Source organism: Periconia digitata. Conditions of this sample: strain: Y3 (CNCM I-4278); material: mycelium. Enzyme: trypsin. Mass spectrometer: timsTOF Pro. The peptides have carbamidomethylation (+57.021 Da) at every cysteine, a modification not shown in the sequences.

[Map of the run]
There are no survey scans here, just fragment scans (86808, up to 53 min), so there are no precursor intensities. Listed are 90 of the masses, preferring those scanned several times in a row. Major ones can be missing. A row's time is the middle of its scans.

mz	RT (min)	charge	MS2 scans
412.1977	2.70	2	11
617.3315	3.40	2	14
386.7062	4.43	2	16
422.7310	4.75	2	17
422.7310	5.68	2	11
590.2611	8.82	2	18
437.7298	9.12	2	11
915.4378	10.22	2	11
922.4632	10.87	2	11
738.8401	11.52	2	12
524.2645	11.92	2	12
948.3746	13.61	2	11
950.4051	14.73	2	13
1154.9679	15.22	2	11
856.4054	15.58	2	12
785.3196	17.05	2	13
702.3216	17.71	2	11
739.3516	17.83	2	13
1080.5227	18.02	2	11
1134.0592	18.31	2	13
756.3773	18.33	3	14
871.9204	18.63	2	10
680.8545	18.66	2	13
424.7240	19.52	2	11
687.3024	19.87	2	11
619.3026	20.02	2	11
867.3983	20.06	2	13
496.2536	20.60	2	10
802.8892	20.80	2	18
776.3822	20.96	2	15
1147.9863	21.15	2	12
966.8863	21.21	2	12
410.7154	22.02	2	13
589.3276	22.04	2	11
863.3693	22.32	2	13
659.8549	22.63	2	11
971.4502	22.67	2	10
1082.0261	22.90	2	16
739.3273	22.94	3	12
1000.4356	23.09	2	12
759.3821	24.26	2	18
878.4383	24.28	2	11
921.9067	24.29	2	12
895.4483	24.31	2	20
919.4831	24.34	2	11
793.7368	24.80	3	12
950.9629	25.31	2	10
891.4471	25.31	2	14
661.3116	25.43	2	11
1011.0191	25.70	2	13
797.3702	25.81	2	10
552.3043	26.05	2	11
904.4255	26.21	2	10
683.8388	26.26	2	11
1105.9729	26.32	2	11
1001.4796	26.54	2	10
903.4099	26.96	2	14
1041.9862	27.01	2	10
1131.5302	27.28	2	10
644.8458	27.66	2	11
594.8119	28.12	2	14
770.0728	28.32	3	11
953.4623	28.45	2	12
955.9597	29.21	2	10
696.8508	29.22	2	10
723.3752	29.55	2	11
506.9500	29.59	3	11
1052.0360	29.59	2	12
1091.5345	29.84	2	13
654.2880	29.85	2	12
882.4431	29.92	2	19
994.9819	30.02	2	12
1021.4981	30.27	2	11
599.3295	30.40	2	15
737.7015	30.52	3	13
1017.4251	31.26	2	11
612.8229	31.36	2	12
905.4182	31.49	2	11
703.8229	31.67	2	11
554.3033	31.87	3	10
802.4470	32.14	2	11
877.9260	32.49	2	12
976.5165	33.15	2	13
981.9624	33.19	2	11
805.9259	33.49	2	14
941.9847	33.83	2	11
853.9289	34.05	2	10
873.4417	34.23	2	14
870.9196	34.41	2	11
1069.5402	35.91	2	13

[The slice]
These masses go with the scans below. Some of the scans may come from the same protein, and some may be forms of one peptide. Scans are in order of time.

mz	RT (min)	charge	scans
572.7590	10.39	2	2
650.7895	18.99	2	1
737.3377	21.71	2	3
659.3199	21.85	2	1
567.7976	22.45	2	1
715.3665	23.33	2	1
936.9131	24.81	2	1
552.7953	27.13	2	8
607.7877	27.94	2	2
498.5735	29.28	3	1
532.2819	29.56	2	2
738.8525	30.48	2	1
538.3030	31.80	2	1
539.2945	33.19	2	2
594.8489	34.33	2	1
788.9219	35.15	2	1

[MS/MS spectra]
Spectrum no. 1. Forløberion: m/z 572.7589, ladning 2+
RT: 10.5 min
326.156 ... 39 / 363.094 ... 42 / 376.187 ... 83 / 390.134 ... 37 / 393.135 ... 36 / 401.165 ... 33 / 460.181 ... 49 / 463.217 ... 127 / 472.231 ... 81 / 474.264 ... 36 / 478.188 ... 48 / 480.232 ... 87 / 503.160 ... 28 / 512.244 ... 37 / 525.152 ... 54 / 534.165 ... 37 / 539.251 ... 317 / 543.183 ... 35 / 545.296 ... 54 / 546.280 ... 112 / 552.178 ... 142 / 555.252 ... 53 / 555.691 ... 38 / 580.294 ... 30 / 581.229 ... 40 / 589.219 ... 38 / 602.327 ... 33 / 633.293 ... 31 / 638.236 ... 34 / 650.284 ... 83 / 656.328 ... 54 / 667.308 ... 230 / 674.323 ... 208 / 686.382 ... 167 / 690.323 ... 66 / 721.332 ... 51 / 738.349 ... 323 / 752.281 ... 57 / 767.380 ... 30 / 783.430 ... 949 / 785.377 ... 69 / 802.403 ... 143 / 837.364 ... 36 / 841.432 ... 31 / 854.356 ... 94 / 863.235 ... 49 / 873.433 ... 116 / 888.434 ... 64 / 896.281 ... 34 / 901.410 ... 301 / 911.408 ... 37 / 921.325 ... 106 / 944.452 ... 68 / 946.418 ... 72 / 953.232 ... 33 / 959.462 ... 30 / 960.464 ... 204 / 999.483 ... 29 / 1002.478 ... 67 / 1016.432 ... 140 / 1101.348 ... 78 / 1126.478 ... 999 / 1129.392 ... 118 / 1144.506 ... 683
Peptide call: QDYAQYGSGR, probability 0.90
From: Rhodopsin domain-containing protein (PDIGIT_LOCUS4451, A0A9W4UAJ1)
Interpreted peaks:
376.187,y(4)
539.251,y(5)
667.308,y(6)
738.349,y(7)
901.410,y(8)
1016.432,y(9)
478.188,b(4)
650.284,y(6)-17
460.181,b(4)-18
589.219,b(5)-17
752.281,b(6)-17

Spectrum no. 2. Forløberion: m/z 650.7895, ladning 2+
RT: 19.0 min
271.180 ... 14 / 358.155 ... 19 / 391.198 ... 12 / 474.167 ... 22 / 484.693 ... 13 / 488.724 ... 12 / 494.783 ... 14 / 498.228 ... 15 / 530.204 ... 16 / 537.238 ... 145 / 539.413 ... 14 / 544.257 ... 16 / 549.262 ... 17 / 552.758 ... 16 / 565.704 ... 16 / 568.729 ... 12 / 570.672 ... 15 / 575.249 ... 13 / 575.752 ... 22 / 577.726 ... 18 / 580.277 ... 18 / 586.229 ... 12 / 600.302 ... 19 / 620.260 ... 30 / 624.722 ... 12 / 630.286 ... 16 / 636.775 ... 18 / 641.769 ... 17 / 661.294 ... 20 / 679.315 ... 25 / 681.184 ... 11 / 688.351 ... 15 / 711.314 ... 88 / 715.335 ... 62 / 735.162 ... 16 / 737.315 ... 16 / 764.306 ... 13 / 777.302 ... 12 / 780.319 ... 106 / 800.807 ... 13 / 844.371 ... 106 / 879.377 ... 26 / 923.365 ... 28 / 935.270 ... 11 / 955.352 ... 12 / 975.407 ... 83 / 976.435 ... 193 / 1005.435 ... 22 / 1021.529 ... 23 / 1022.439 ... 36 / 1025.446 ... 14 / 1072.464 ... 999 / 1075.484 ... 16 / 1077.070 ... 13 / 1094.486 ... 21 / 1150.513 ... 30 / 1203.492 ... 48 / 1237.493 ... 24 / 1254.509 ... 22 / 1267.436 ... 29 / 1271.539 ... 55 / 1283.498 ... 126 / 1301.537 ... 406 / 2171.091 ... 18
Peptide call: DIPMEDEQPAR, probability 0.99
From: U4/U6.U5 small nuclear ribonucleoprotein 27kDa protein domain-containing protein (PDIGIT_LOCUS6812, A0A9W4UGA1)
Interpreted peaks:
600.302,y(5)
715.335,y(6)
844.371,y(7)
975.407,y(8)
1072.464,y(9)

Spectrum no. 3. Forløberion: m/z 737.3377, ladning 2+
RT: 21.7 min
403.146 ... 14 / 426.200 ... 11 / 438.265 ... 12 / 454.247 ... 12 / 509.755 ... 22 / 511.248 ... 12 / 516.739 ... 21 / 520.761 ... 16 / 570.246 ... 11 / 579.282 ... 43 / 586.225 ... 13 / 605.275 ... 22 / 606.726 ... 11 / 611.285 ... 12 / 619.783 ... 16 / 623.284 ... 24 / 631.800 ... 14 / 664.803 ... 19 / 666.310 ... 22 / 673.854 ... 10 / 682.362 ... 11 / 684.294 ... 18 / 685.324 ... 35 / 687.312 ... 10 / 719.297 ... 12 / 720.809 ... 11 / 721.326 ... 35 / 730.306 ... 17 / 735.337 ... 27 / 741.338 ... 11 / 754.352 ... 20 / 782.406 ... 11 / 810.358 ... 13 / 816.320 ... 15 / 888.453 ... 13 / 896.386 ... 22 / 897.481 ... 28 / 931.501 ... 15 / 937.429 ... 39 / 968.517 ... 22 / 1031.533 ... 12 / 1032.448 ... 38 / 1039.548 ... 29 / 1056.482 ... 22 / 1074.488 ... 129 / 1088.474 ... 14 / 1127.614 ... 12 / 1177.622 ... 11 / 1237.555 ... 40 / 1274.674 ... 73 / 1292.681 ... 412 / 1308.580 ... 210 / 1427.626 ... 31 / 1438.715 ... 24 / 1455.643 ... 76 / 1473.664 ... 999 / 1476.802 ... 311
Peptide call: DINVHSSPSHYAF, probability 0.99
From: SAC domain-containing protein (PDIGIT_LOCUS9223, A0A9W4UJP4)
Interpreted peaks:
721.326,y(6)
1032.448,y(9)
623.284,y(11)^2
579.282,b(5)
666.310,b(6)
937.429,b(9)
1074.488,b(10)
1237.555,b(11)
1308.580,b(12)
735.337,b(7)-18
1056.482,b(10)-18
1473.664,precursor

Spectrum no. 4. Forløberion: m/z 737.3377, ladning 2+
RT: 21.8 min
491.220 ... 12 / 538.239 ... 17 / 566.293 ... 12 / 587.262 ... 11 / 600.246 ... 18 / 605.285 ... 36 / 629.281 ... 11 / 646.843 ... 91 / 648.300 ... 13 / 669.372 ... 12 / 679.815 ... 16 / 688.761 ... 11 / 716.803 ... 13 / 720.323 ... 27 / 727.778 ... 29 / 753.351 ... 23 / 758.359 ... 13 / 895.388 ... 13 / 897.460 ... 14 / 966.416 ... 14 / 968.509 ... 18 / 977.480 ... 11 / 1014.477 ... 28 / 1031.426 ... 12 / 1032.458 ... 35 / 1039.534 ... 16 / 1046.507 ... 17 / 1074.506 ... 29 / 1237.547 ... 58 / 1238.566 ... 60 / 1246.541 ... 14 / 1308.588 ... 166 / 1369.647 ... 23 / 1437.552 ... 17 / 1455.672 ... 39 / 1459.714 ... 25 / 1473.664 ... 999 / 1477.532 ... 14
The same precursor as scan 3 and at about the same time. Shared peaks include scan 3's b(10), b(11), b(12) and y(9).
Peptide call: DINVHSSPSHYAF, probability 0.99
From: SAC domain-containing protein (PDIGIT_LOCUS9223, A0A9W4UJP4)
Interpreted peaks:
895.388,y(8)
1032.458,y(9)
679.815,y(12)^2
753.351,b(7)
1074.506,b(10)
1237.547,b(11)
1308.588,b(12)
648.300,b(6)-18
1473.664,precursor

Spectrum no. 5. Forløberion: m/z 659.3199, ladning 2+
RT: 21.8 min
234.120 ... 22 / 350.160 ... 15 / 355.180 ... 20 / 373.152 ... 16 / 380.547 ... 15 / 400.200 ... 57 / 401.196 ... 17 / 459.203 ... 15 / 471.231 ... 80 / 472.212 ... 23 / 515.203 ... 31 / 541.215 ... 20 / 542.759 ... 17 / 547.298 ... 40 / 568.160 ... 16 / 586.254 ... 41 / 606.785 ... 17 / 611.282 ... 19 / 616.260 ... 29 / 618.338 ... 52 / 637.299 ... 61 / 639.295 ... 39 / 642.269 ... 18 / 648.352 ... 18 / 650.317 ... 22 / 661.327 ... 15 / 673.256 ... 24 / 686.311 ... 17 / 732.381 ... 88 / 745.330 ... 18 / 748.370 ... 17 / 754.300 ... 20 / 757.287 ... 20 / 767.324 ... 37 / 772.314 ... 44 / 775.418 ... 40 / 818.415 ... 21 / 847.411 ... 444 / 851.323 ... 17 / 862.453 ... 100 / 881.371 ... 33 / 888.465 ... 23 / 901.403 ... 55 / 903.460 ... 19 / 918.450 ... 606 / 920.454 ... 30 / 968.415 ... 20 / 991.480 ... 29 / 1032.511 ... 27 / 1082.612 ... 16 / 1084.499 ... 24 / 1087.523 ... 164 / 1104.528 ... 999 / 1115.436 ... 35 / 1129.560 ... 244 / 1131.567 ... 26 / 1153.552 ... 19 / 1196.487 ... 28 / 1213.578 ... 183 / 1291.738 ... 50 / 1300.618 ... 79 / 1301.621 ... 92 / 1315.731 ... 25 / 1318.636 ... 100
Peptide call: NVWADNADVVSK, probability 0.99
From: SAC domain-containing protein (PDIGIT_LOCUS9223, A0A9W4UJP4)
Interpreted peaks:
547.298,y(5)
618.338,y(6)
732.381,y(7)
847.411,y(8)
918.450,y(9)
1104.528,y(10)
400.200,b(3)
471.231,b(4)
586.254,b(5)
1084.499,b(10)
901.403,y(9)-17
1087.523,y(10)-17
754.300,b(7)-17
968.415,b(9)-17
650.317,precursor-18^2
472.212,VWAD internal

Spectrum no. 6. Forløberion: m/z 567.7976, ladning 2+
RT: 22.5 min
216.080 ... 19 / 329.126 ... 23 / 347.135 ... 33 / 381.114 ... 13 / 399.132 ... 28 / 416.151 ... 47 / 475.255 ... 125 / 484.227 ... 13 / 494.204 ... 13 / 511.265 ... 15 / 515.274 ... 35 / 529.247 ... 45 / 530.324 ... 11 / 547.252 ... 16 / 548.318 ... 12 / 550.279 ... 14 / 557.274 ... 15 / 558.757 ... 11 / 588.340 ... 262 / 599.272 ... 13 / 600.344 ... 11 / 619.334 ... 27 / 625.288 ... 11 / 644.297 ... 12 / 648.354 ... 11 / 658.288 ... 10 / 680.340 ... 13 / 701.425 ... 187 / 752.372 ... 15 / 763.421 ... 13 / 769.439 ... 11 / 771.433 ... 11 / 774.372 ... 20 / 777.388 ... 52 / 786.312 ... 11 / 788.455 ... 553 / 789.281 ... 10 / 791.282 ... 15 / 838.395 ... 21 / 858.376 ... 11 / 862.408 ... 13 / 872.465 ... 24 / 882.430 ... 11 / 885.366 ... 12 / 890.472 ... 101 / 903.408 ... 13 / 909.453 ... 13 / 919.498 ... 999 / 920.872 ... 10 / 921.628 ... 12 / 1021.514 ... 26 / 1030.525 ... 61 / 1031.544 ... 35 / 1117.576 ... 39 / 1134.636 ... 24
Peptide call: SQMSLINSVR, probability 0.99
From: Rhodopsin domain-containing protein (PDIGIT_LOCUS4451, A0A9W4UAJ1)
Interpreted peaks:
475.255,y(4)
588.340,y(5)
701.425,y(6)
788.455,y(7)
919.498,y(8)
347.135,b(3)
547.252,b(5)
774.372,b(7)
771.433,y(7)-17
1030.525,y(9)-17
515.274,y(9)-18^2
329.126,b(3)-18
416.151,b(4)-18
529.247,b(5)-18

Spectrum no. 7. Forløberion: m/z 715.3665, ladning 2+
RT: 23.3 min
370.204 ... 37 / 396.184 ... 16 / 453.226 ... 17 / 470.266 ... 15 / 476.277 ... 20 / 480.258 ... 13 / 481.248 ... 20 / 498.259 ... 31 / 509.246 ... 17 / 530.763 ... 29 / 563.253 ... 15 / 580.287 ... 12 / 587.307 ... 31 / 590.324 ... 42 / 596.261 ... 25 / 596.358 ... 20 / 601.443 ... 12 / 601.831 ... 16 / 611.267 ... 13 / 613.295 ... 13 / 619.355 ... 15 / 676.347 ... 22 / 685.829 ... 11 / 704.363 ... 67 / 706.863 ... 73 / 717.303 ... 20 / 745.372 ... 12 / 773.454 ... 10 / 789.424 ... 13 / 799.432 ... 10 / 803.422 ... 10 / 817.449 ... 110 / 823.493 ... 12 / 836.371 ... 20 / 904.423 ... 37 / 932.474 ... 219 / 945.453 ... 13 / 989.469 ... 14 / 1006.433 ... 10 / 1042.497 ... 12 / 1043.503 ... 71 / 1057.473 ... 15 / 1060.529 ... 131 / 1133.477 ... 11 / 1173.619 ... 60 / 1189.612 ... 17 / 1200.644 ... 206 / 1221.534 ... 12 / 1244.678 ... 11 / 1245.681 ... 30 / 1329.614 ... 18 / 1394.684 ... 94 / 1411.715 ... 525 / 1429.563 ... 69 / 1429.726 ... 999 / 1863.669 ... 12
Peptide call: QGALQDLNNSITR, probability 0.99
From: SAC domain-containing protein (PDIGIT_LOCUS9223, A0A9W4UJP4)
Interpreted peaks:
476.277,y(4)
590.324,y(5)
704.363,y(6)
817.449,y(7)
932.474,y(8)
1060.529,y(9)
530.763,y(9)^2
1173.619,y(10)
587.307,y(10)^2
1244.678,y(11)
370.204,b(4)
498.259,b(5)
613.295,b(6)
799.432,y(7)-18
1043.503,y(9)-17
480.258,b(5)-18
481.248,b(5)-17
596.261,b(6)-17
470.266,a(5)
706.863,precursor-17^2
1429.726,precursor

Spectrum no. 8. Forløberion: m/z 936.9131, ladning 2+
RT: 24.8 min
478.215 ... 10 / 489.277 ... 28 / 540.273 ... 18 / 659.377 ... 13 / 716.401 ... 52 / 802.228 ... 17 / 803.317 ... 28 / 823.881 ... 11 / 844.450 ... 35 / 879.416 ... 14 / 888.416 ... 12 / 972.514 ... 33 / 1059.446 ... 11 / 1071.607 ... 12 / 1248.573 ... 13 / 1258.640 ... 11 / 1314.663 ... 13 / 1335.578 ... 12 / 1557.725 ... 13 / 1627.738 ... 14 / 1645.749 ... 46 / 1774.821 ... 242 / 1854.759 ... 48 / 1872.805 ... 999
Peptide call: FS[Phospho]DEGGEVQQGGINVTR, probability 0.80
From: Rhodopsin domain-containing protein (PDIGIT_LOCUS4451, A0A9W4UAJ1), if the peptide is right
Interpreted peaks:
489.277,y(4)
659.377,y(6)
716.401,y(7)
844.450,y(8)
972.514,y(9)
1071.607,y(10)
1314.663,y(13)
802.228,b(7)
1627.738,y(16)-98
803.317,b(8)-98
1059.446,b(10)-98
1872.805,precursor

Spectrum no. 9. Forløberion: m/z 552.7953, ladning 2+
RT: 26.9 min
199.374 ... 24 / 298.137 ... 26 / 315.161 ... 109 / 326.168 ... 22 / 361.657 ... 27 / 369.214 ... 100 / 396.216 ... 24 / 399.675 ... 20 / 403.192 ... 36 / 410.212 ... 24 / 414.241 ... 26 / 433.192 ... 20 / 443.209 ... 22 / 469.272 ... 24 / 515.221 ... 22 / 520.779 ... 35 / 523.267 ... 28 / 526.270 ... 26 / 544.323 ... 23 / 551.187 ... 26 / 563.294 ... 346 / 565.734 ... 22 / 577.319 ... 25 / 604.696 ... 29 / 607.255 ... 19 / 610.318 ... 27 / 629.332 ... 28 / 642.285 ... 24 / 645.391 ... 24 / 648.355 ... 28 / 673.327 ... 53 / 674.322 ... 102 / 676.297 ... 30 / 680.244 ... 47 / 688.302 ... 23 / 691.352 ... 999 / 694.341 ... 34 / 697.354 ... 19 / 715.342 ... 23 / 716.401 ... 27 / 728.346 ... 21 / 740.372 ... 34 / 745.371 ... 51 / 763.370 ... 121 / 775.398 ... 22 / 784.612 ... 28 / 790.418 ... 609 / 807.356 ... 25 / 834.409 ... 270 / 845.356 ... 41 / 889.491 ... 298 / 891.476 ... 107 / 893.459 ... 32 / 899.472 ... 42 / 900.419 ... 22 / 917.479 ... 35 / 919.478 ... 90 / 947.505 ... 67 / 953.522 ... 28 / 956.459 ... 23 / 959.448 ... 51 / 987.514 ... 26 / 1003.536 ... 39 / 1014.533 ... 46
Peptide call: TNVVQSMLGR, probability 0.99
From: SAC domain-containing protein (PDIGIT_LOCUS9223, A0A9W4UJP4)
Interpreted peaks:
563.294,y(5)
691.352,y(6)
790.418,y(7)
889.491,y(8)
1003.536,y(9)
315.161,b(3)
414.241,b(4)
629.332,b(6)
674.322,y(6)-17
298.137,b(3)-17

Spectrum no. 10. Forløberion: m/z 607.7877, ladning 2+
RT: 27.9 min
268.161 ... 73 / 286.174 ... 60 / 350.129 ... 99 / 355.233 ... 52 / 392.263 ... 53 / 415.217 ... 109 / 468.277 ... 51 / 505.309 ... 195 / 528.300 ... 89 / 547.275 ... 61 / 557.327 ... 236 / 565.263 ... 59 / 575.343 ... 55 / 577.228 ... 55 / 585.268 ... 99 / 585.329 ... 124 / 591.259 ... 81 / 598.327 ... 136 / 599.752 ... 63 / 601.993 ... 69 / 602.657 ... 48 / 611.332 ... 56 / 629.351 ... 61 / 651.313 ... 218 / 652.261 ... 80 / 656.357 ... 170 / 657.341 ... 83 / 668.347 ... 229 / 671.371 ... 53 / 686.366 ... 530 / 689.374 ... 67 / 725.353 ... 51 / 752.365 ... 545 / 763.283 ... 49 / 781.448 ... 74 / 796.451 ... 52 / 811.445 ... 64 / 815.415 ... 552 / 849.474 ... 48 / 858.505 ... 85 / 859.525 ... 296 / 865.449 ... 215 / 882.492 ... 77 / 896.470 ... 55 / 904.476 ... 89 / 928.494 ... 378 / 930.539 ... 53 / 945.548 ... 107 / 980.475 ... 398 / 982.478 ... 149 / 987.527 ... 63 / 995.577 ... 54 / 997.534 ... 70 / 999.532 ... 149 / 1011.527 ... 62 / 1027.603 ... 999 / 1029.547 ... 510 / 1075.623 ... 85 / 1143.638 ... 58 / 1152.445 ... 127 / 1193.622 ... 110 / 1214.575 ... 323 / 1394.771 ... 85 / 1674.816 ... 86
Peptide call: SFDITNSFQR, probability 0.80
From: SAC domain-containing protein (PDIGIT_LOCUS9223, A0A9W4UJP4), if the peptide is right
Interpreted peaks:
651.313,y(5)
752.365,y(6)
865.449,y(7)
980.475,y(8)
350.129,b(3)
1214.575,precursor

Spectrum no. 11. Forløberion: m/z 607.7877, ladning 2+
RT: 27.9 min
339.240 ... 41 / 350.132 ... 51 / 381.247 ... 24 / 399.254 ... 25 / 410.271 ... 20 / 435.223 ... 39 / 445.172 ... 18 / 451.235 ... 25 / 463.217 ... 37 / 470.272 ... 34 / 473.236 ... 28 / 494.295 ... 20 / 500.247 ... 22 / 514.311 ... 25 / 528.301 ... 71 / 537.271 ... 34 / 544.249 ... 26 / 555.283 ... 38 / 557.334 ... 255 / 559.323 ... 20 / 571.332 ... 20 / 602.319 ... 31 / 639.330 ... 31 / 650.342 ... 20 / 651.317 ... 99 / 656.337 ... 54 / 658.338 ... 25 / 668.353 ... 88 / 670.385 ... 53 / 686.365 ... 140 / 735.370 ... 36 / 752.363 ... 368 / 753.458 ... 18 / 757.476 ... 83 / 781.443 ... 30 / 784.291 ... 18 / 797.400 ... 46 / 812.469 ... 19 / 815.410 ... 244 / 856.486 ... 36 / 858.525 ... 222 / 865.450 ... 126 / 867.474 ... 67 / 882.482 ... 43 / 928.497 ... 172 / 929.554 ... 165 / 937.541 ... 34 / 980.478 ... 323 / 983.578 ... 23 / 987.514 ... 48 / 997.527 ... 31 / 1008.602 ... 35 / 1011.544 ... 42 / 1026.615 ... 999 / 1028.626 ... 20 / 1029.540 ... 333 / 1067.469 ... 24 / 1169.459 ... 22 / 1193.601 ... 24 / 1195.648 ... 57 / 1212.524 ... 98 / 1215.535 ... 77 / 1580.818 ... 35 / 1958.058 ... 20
Peptide call: SFDITNSFQR, probability 0.99
From: SAC domain-containing protein (PDIGIT_LOCUS9223, A0A9W4UJP4)
Interpreted peaks:
537.271,y(4)
651.317,y(5)
752.363,y(6)
865.450,y(7)
980.478,y(8)
350.132,b(3)
463.217,b(4)
435.223,a(4)

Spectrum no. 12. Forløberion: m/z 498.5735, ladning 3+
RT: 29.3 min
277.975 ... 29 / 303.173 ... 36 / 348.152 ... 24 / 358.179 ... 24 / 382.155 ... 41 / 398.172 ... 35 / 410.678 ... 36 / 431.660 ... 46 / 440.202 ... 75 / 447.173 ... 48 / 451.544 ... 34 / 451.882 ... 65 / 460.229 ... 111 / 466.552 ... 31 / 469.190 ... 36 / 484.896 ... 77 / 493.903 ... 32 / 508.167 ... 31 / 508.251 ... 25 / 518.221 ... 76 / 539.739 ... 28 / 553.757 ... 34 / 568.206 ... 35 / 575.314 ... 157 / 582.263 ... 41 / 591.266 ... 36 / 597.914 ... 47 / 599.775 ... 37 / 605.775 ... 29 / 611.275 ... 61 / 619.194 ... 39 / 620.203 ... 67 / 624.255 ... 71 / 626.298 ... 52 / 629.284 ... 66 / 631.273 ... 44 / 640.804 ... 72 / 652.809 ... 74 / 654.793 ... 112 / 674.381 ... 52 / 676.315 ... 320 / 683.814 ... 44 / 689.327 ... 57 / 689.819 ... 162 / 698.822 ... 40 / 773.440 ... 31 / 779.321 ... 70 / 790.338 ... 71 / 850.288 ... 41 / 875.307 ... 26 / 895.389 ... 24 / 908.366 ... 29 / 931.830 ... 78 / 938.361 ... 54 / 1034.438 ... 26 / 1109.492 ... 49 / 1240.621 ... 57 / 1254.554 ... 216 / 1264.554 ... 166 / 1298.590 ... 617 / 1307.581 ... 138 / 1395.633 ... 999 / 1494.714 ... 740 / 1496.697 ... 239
Peptide call: not identified

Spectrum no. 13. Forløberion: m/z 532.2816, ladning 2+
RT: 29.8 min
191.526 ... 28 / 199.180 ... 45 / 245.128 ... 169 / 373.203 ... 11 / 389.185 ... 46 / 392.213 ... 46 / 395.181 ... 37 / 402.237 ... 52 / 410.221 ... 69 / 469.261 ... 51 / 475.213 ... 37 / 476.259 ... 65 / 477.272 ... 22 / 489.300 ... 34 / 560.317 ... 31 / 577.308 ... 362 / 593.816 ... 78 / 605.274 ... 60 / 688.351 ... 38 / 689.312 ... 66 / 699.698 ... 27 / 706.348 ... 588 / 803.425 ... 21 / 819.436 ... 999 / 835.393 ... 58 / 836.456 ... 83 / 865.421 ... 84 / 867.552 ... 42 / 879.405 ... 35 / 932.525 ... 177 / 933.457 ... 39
Peptide call: MLIETGLMR, probability 0.99
From: SAC domain-containing protein (PDIGIT_LOCUS9223, A0A9W4UJP4)
Interpreted peaks:
476.259,y(4)
577.308,y(5)
706.348,y(6)
819.436,y(7)
410.221,y(7)^2
932.525,y(8)
245.128,b(2)
688.351,y(6)-18
689.312,y(6)-17

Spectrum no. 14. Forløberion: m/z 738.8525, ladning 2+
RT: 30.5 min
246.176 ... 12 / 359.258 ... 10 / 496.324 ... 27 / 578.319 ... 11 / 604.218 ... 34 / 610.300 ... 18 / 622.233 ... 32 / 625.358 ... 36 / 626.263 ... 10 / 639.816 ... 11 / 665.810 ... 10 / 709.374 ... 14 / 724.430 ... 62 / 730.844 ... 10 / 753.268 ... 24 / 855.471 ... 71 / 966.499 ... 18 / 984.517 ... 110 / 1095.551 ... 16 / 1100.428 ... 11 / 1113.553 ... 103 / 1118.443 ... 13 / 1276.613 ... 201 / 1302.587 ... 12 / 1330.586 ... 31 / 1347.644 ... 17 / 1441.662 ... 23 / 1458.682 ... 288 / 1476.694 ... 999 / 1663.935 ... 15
Peptide call: EAYEEMVEHLVK, probability 0.99
From: SAC domain-containing protein (PDIGIT_LOCUS9223, A0A9W4UJP4)
Interpreted peaks:
246.176,y(2)
359.258,y(3)
496.324,y(4)
625.358,y(5)
724.430,y(6)
855.471,y(7)
984.517,y(8)
1113.553,y(9)
1276.613,y(10)
1347.644,y(11)
622.233,b(5)
753.268,b(6)
1118.443,b(9)
1330.586,b(11)
665.810,b(11)^2
966.499,y(8)-18
1095.551,y(9)-18
604.218,b(5)-18
1100.428,b(9)-18
1302.587,a(11)
1476.694,precursor

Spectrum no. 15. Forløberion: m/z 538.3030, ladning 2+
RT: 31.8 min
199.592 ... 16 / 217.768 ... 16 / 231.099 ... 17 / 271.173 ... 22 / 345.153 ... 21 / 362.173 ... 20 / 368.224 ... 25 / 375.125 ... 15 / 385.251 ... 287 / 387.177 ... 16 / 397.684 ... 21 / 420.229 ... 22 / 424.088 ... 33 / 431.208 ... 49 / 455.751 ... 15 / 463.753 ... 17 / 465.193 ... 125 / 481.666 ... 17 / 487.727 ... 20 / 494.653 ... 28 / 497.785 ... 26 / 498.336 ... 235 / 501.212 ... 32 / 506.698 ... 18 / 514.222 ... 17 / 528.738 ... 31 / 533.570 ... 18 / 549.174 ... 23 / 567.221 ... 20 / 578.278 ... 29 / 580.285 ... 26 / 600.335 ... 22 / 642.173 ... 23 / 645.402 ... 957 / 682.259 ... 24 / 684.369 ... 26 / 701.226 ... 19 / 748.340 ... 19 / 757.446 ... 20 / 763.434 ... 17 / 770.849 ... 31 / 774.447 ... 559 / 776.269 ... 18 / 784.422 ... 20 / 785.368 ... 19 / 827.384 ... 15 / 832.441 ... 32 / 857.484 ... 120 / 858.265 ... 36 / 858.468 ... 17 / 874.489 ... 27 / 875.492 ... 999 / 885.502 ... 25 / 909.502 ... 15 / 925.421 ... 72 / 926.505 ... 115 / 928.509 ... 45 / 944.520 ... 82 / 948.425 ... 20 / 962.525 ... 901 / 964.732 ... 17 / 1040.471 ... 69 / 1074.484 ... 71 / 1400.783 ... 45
Peptide call: ISTEFLPLR, probability 0.99
From: SAC domain-containing protein (PDIGIT_LOCUS9223, A0A9W4UJP4)
Interpreted peaks:
385.251,y(3)
498.336,y(4)
645.402,y(5)
774.447,y(6)
875.492,y(7)
962.525,y(8)
431.208,b(4)
578.278,b(5)
271.173,y(2)-17
368.224,y(3)-17
857.484,y(7)-18
858.468,y(7)-17
944.520,y(8)-18
465.193,STEF internal

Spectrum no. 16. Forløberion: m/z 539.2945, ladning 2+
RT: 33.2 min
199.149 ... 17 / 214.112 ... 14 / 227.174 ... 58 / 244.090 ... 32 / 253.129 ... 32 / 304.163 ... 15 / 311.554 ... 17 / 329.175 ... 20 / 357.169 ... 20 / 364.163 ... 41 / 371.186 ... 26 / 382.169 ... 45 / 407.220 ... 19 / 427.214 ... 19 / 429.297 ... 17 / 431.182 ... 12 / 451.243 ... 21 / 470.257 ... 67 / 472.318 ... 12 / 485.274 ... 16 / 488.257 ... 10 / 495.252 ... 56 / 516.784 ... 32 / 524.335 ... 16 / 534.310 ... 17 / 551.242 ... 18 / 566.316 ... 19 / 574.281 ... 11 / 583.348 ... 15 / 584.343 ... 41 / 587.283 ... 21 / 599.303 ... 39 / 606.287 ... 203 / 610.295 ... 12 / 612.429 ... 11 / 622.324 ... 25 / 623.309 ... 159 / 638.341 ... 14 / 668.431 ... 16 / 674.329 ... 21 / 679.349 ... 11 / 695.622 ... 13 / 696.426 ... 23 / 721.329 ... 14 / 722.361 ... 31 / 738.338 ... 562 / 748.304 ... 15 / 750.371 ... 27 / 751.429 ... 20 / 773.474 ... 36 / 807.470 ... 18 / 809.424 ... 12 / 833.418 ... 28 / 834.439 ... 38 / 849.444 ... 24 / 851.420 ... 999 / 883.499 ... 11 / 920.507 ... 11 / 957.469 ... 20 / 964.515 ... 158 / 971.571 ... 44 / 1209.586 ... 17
Peptide call: LLLDQLEPH, probability 0.99
From: SAC domain-containing protein (PDIGIT_LOCUS9223, A0A9W4UJP4)
Interpreted peaks:
253.129,y(2)
382.169,y(3)
495.252,y(4)
623.309,y(5)
738.338,y(6)
851.420,y(7)
964.515,y(8)
227.174,b(2)
583.348,b(5)
696.426,b(6)
364.163,y(3)-18
606.287,y(5)-17
833.418,y(7)-18
566.316,b(5)-17
807.470,b(7)-18
668.431,a(6)
244.090,DQ internal
470.257,LLDQ internal

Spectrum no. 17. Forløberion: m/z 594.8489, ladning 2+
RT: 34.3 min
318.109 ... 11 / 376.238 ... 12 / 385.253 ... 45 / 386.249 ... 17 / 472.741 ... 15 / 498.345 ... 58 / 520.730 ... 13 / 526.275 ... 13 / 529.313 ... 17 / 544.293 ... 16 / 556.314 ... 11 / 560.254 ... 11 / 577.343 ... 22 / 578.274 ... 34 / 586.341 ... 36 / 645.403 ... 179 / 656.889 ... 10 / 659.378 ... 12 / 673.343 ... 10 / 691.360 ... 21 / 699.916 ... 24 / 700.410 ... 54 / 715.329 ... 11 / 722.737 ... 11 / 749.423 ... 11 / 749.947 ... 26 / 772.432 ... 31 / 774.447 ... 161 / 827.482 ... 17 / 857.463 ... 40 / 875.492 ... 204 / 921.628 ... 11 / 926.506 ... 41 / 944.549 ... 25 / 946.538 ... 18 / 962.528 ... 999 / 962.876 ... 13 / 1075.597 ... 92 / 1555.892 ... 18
Relative to scan 15, this peptide measures about 113.09 Da heavier. Recurring here: scan 15's y(3), y(5), y(6), y(7) and y(8). Moved by the same mass: that scan's b(4) to 544.293 (b(5) here), b(5) to 691.360 (b(6) here).
Peptide call: IISTEFLPLR, probability 0.99
From: SAC domain-containing protein (PDIGIT_LOCUS9223, A0A9W4UJP4)
Interpreted peaks:
385.253,y(3)
645.403,y(5)
774.447,y(6)
875.492,y(7)
962.528,y(8)
1075.597,y(9)
544.293,b(5)
691.360,b(6)
586.341,precursor-17^2

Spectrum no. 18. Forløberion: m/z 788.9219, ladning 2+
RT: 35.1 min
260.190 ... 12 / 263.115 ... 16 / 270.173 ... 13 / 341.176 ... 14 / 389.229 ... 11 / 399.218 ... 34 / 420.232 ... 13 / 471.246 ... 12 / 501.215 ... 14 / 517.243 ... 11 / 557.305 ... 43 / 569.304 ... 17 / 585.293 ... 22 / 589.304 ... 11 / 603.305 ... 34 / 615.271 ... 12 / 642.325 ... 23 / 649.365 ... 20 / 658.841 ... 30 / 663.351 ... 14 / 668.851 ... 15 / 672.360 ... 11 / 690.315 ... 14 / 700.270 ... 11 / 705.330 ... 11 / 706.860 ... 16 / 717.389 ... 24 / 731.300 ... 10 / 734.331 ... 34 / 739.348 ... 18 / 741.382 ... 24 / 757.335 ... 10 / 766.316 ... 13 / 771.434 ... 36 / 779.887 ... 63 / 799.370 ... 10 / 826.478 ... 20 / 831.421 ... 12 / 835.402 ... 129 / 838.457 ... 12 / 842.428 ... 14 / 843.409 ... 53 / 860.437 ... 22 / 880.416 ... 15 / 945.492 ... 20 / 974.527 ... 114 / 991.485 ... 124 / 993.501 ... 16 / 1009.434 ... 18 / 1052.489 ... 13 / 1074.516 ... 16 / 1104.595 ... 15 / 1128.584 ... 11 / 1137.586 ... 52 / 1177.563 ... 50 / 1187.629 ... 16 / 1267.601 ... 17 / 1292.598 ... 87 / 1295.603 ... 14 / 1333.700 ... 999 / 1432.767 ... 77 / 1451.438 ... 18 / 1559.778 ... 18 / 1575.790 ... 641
Peptide call: GSVPVYWAEINTLK, probability 0.55
From: SAC domain-containing protein (PDIGIT_LOCUS9223, A0A9W4UJP4), if the peptide is right
Interpreted peaks:
260.190,y(2)
974.527,y(8)
1137.586,y(9)
569.304,y(9)^2
1333.700,y(11)
1432.767,y(12)
341.176,b(4)
603.305,b(6)
860.437,b(8)
771.434,y(7)-17
658.841,y(11)-17^2
585.293,b(6)-18
842.428,b(8)-18

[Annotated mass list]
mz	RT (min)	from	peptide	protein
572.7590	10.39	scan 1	QDYAQYGSGR	Rhodopsin domain-containing protein (A0A9W4UAJ1)
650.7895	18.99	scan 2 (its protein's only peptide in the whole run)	DIPMEDEQPAR	U4/U6.U5 small nuclear ribonucleoprotein 27kDa protein domain-containing protein (A0A9W4UGA1) (rests on one peptide)
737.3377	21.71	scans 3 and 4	DINVHSSPSHYAF	SAC domain-containing protein (A0A9W4UJP4)
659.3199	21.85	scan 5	NVWADNADVVSK	SAC domain-containing protein (A0A9W4UJP4)
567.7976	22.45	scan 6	SQMSLINSVR	Rhodopsin domain-containing protein (A0A9W4UAJ1)
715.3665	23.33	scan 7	QGALQDLNNSITR	SAC domain-containing protein (A0A9W4UJP4)
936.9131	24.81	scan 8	FS[Phospho]DEGGEVQQGGINVTR (uncertain)	Rhodopsin domain-containing protein (A0A9W4UAJ1), if the peptide is right
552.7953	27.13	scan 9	TNVVQSMLGR	SAC domain-containing protein (A0A9W4UJP4)
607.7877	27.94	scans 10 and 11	SFDITNSFQR	SAC domain-containing protein (A0A9W4UJP4)
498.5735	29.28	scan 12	unassigned	-
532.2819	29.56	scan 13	MLIETGLMR	SAC domain-containing protein (A0A9W4UJP4)
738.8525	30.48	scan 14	EAYEEMVEHLVK	SAC domain-containing protein (A0A9W4UJP4)
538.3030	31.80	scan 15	ISTEFLPLR	SAC domain-containing protein (A0A9W4UJP4)
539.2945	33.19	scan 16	LLLDQLEPH	SAC domain-containing protein (A0A9W4UJP4)
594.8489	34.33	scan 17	IISTEFLPLR	SAC domain-containing protein (A0A9W4UJP4)
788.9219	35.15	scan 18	GSVPVYWAEINTLK (uncertain)	SAC domain-containing protein (A0A9W4UJP4), if the peptide is right

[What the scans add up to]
- Scans 1 and 6: 2 peptides of Rhodopsin domain-containing protein (PDIGIT_LOCUS4451, A0A9W4UAJ1). These scans cover residues 364-373 and 382-391 of its 441 residues. Scan 8 may belong here too.
- Scans 3, 4, 5, 7, 9, 11, 13, 14, 15, 16 and 17: 10 peptides of SAC domain-containing protein (PDIGIT_LOCUS9223, A0A9W4UJP4). These scans cover residues 8-20, 91-100, 130-139, 351-362, 414-422, 462-471, 477-485, 502-513 and 534-546 of its 702 residues. Scans 10 and 18 may belong here too.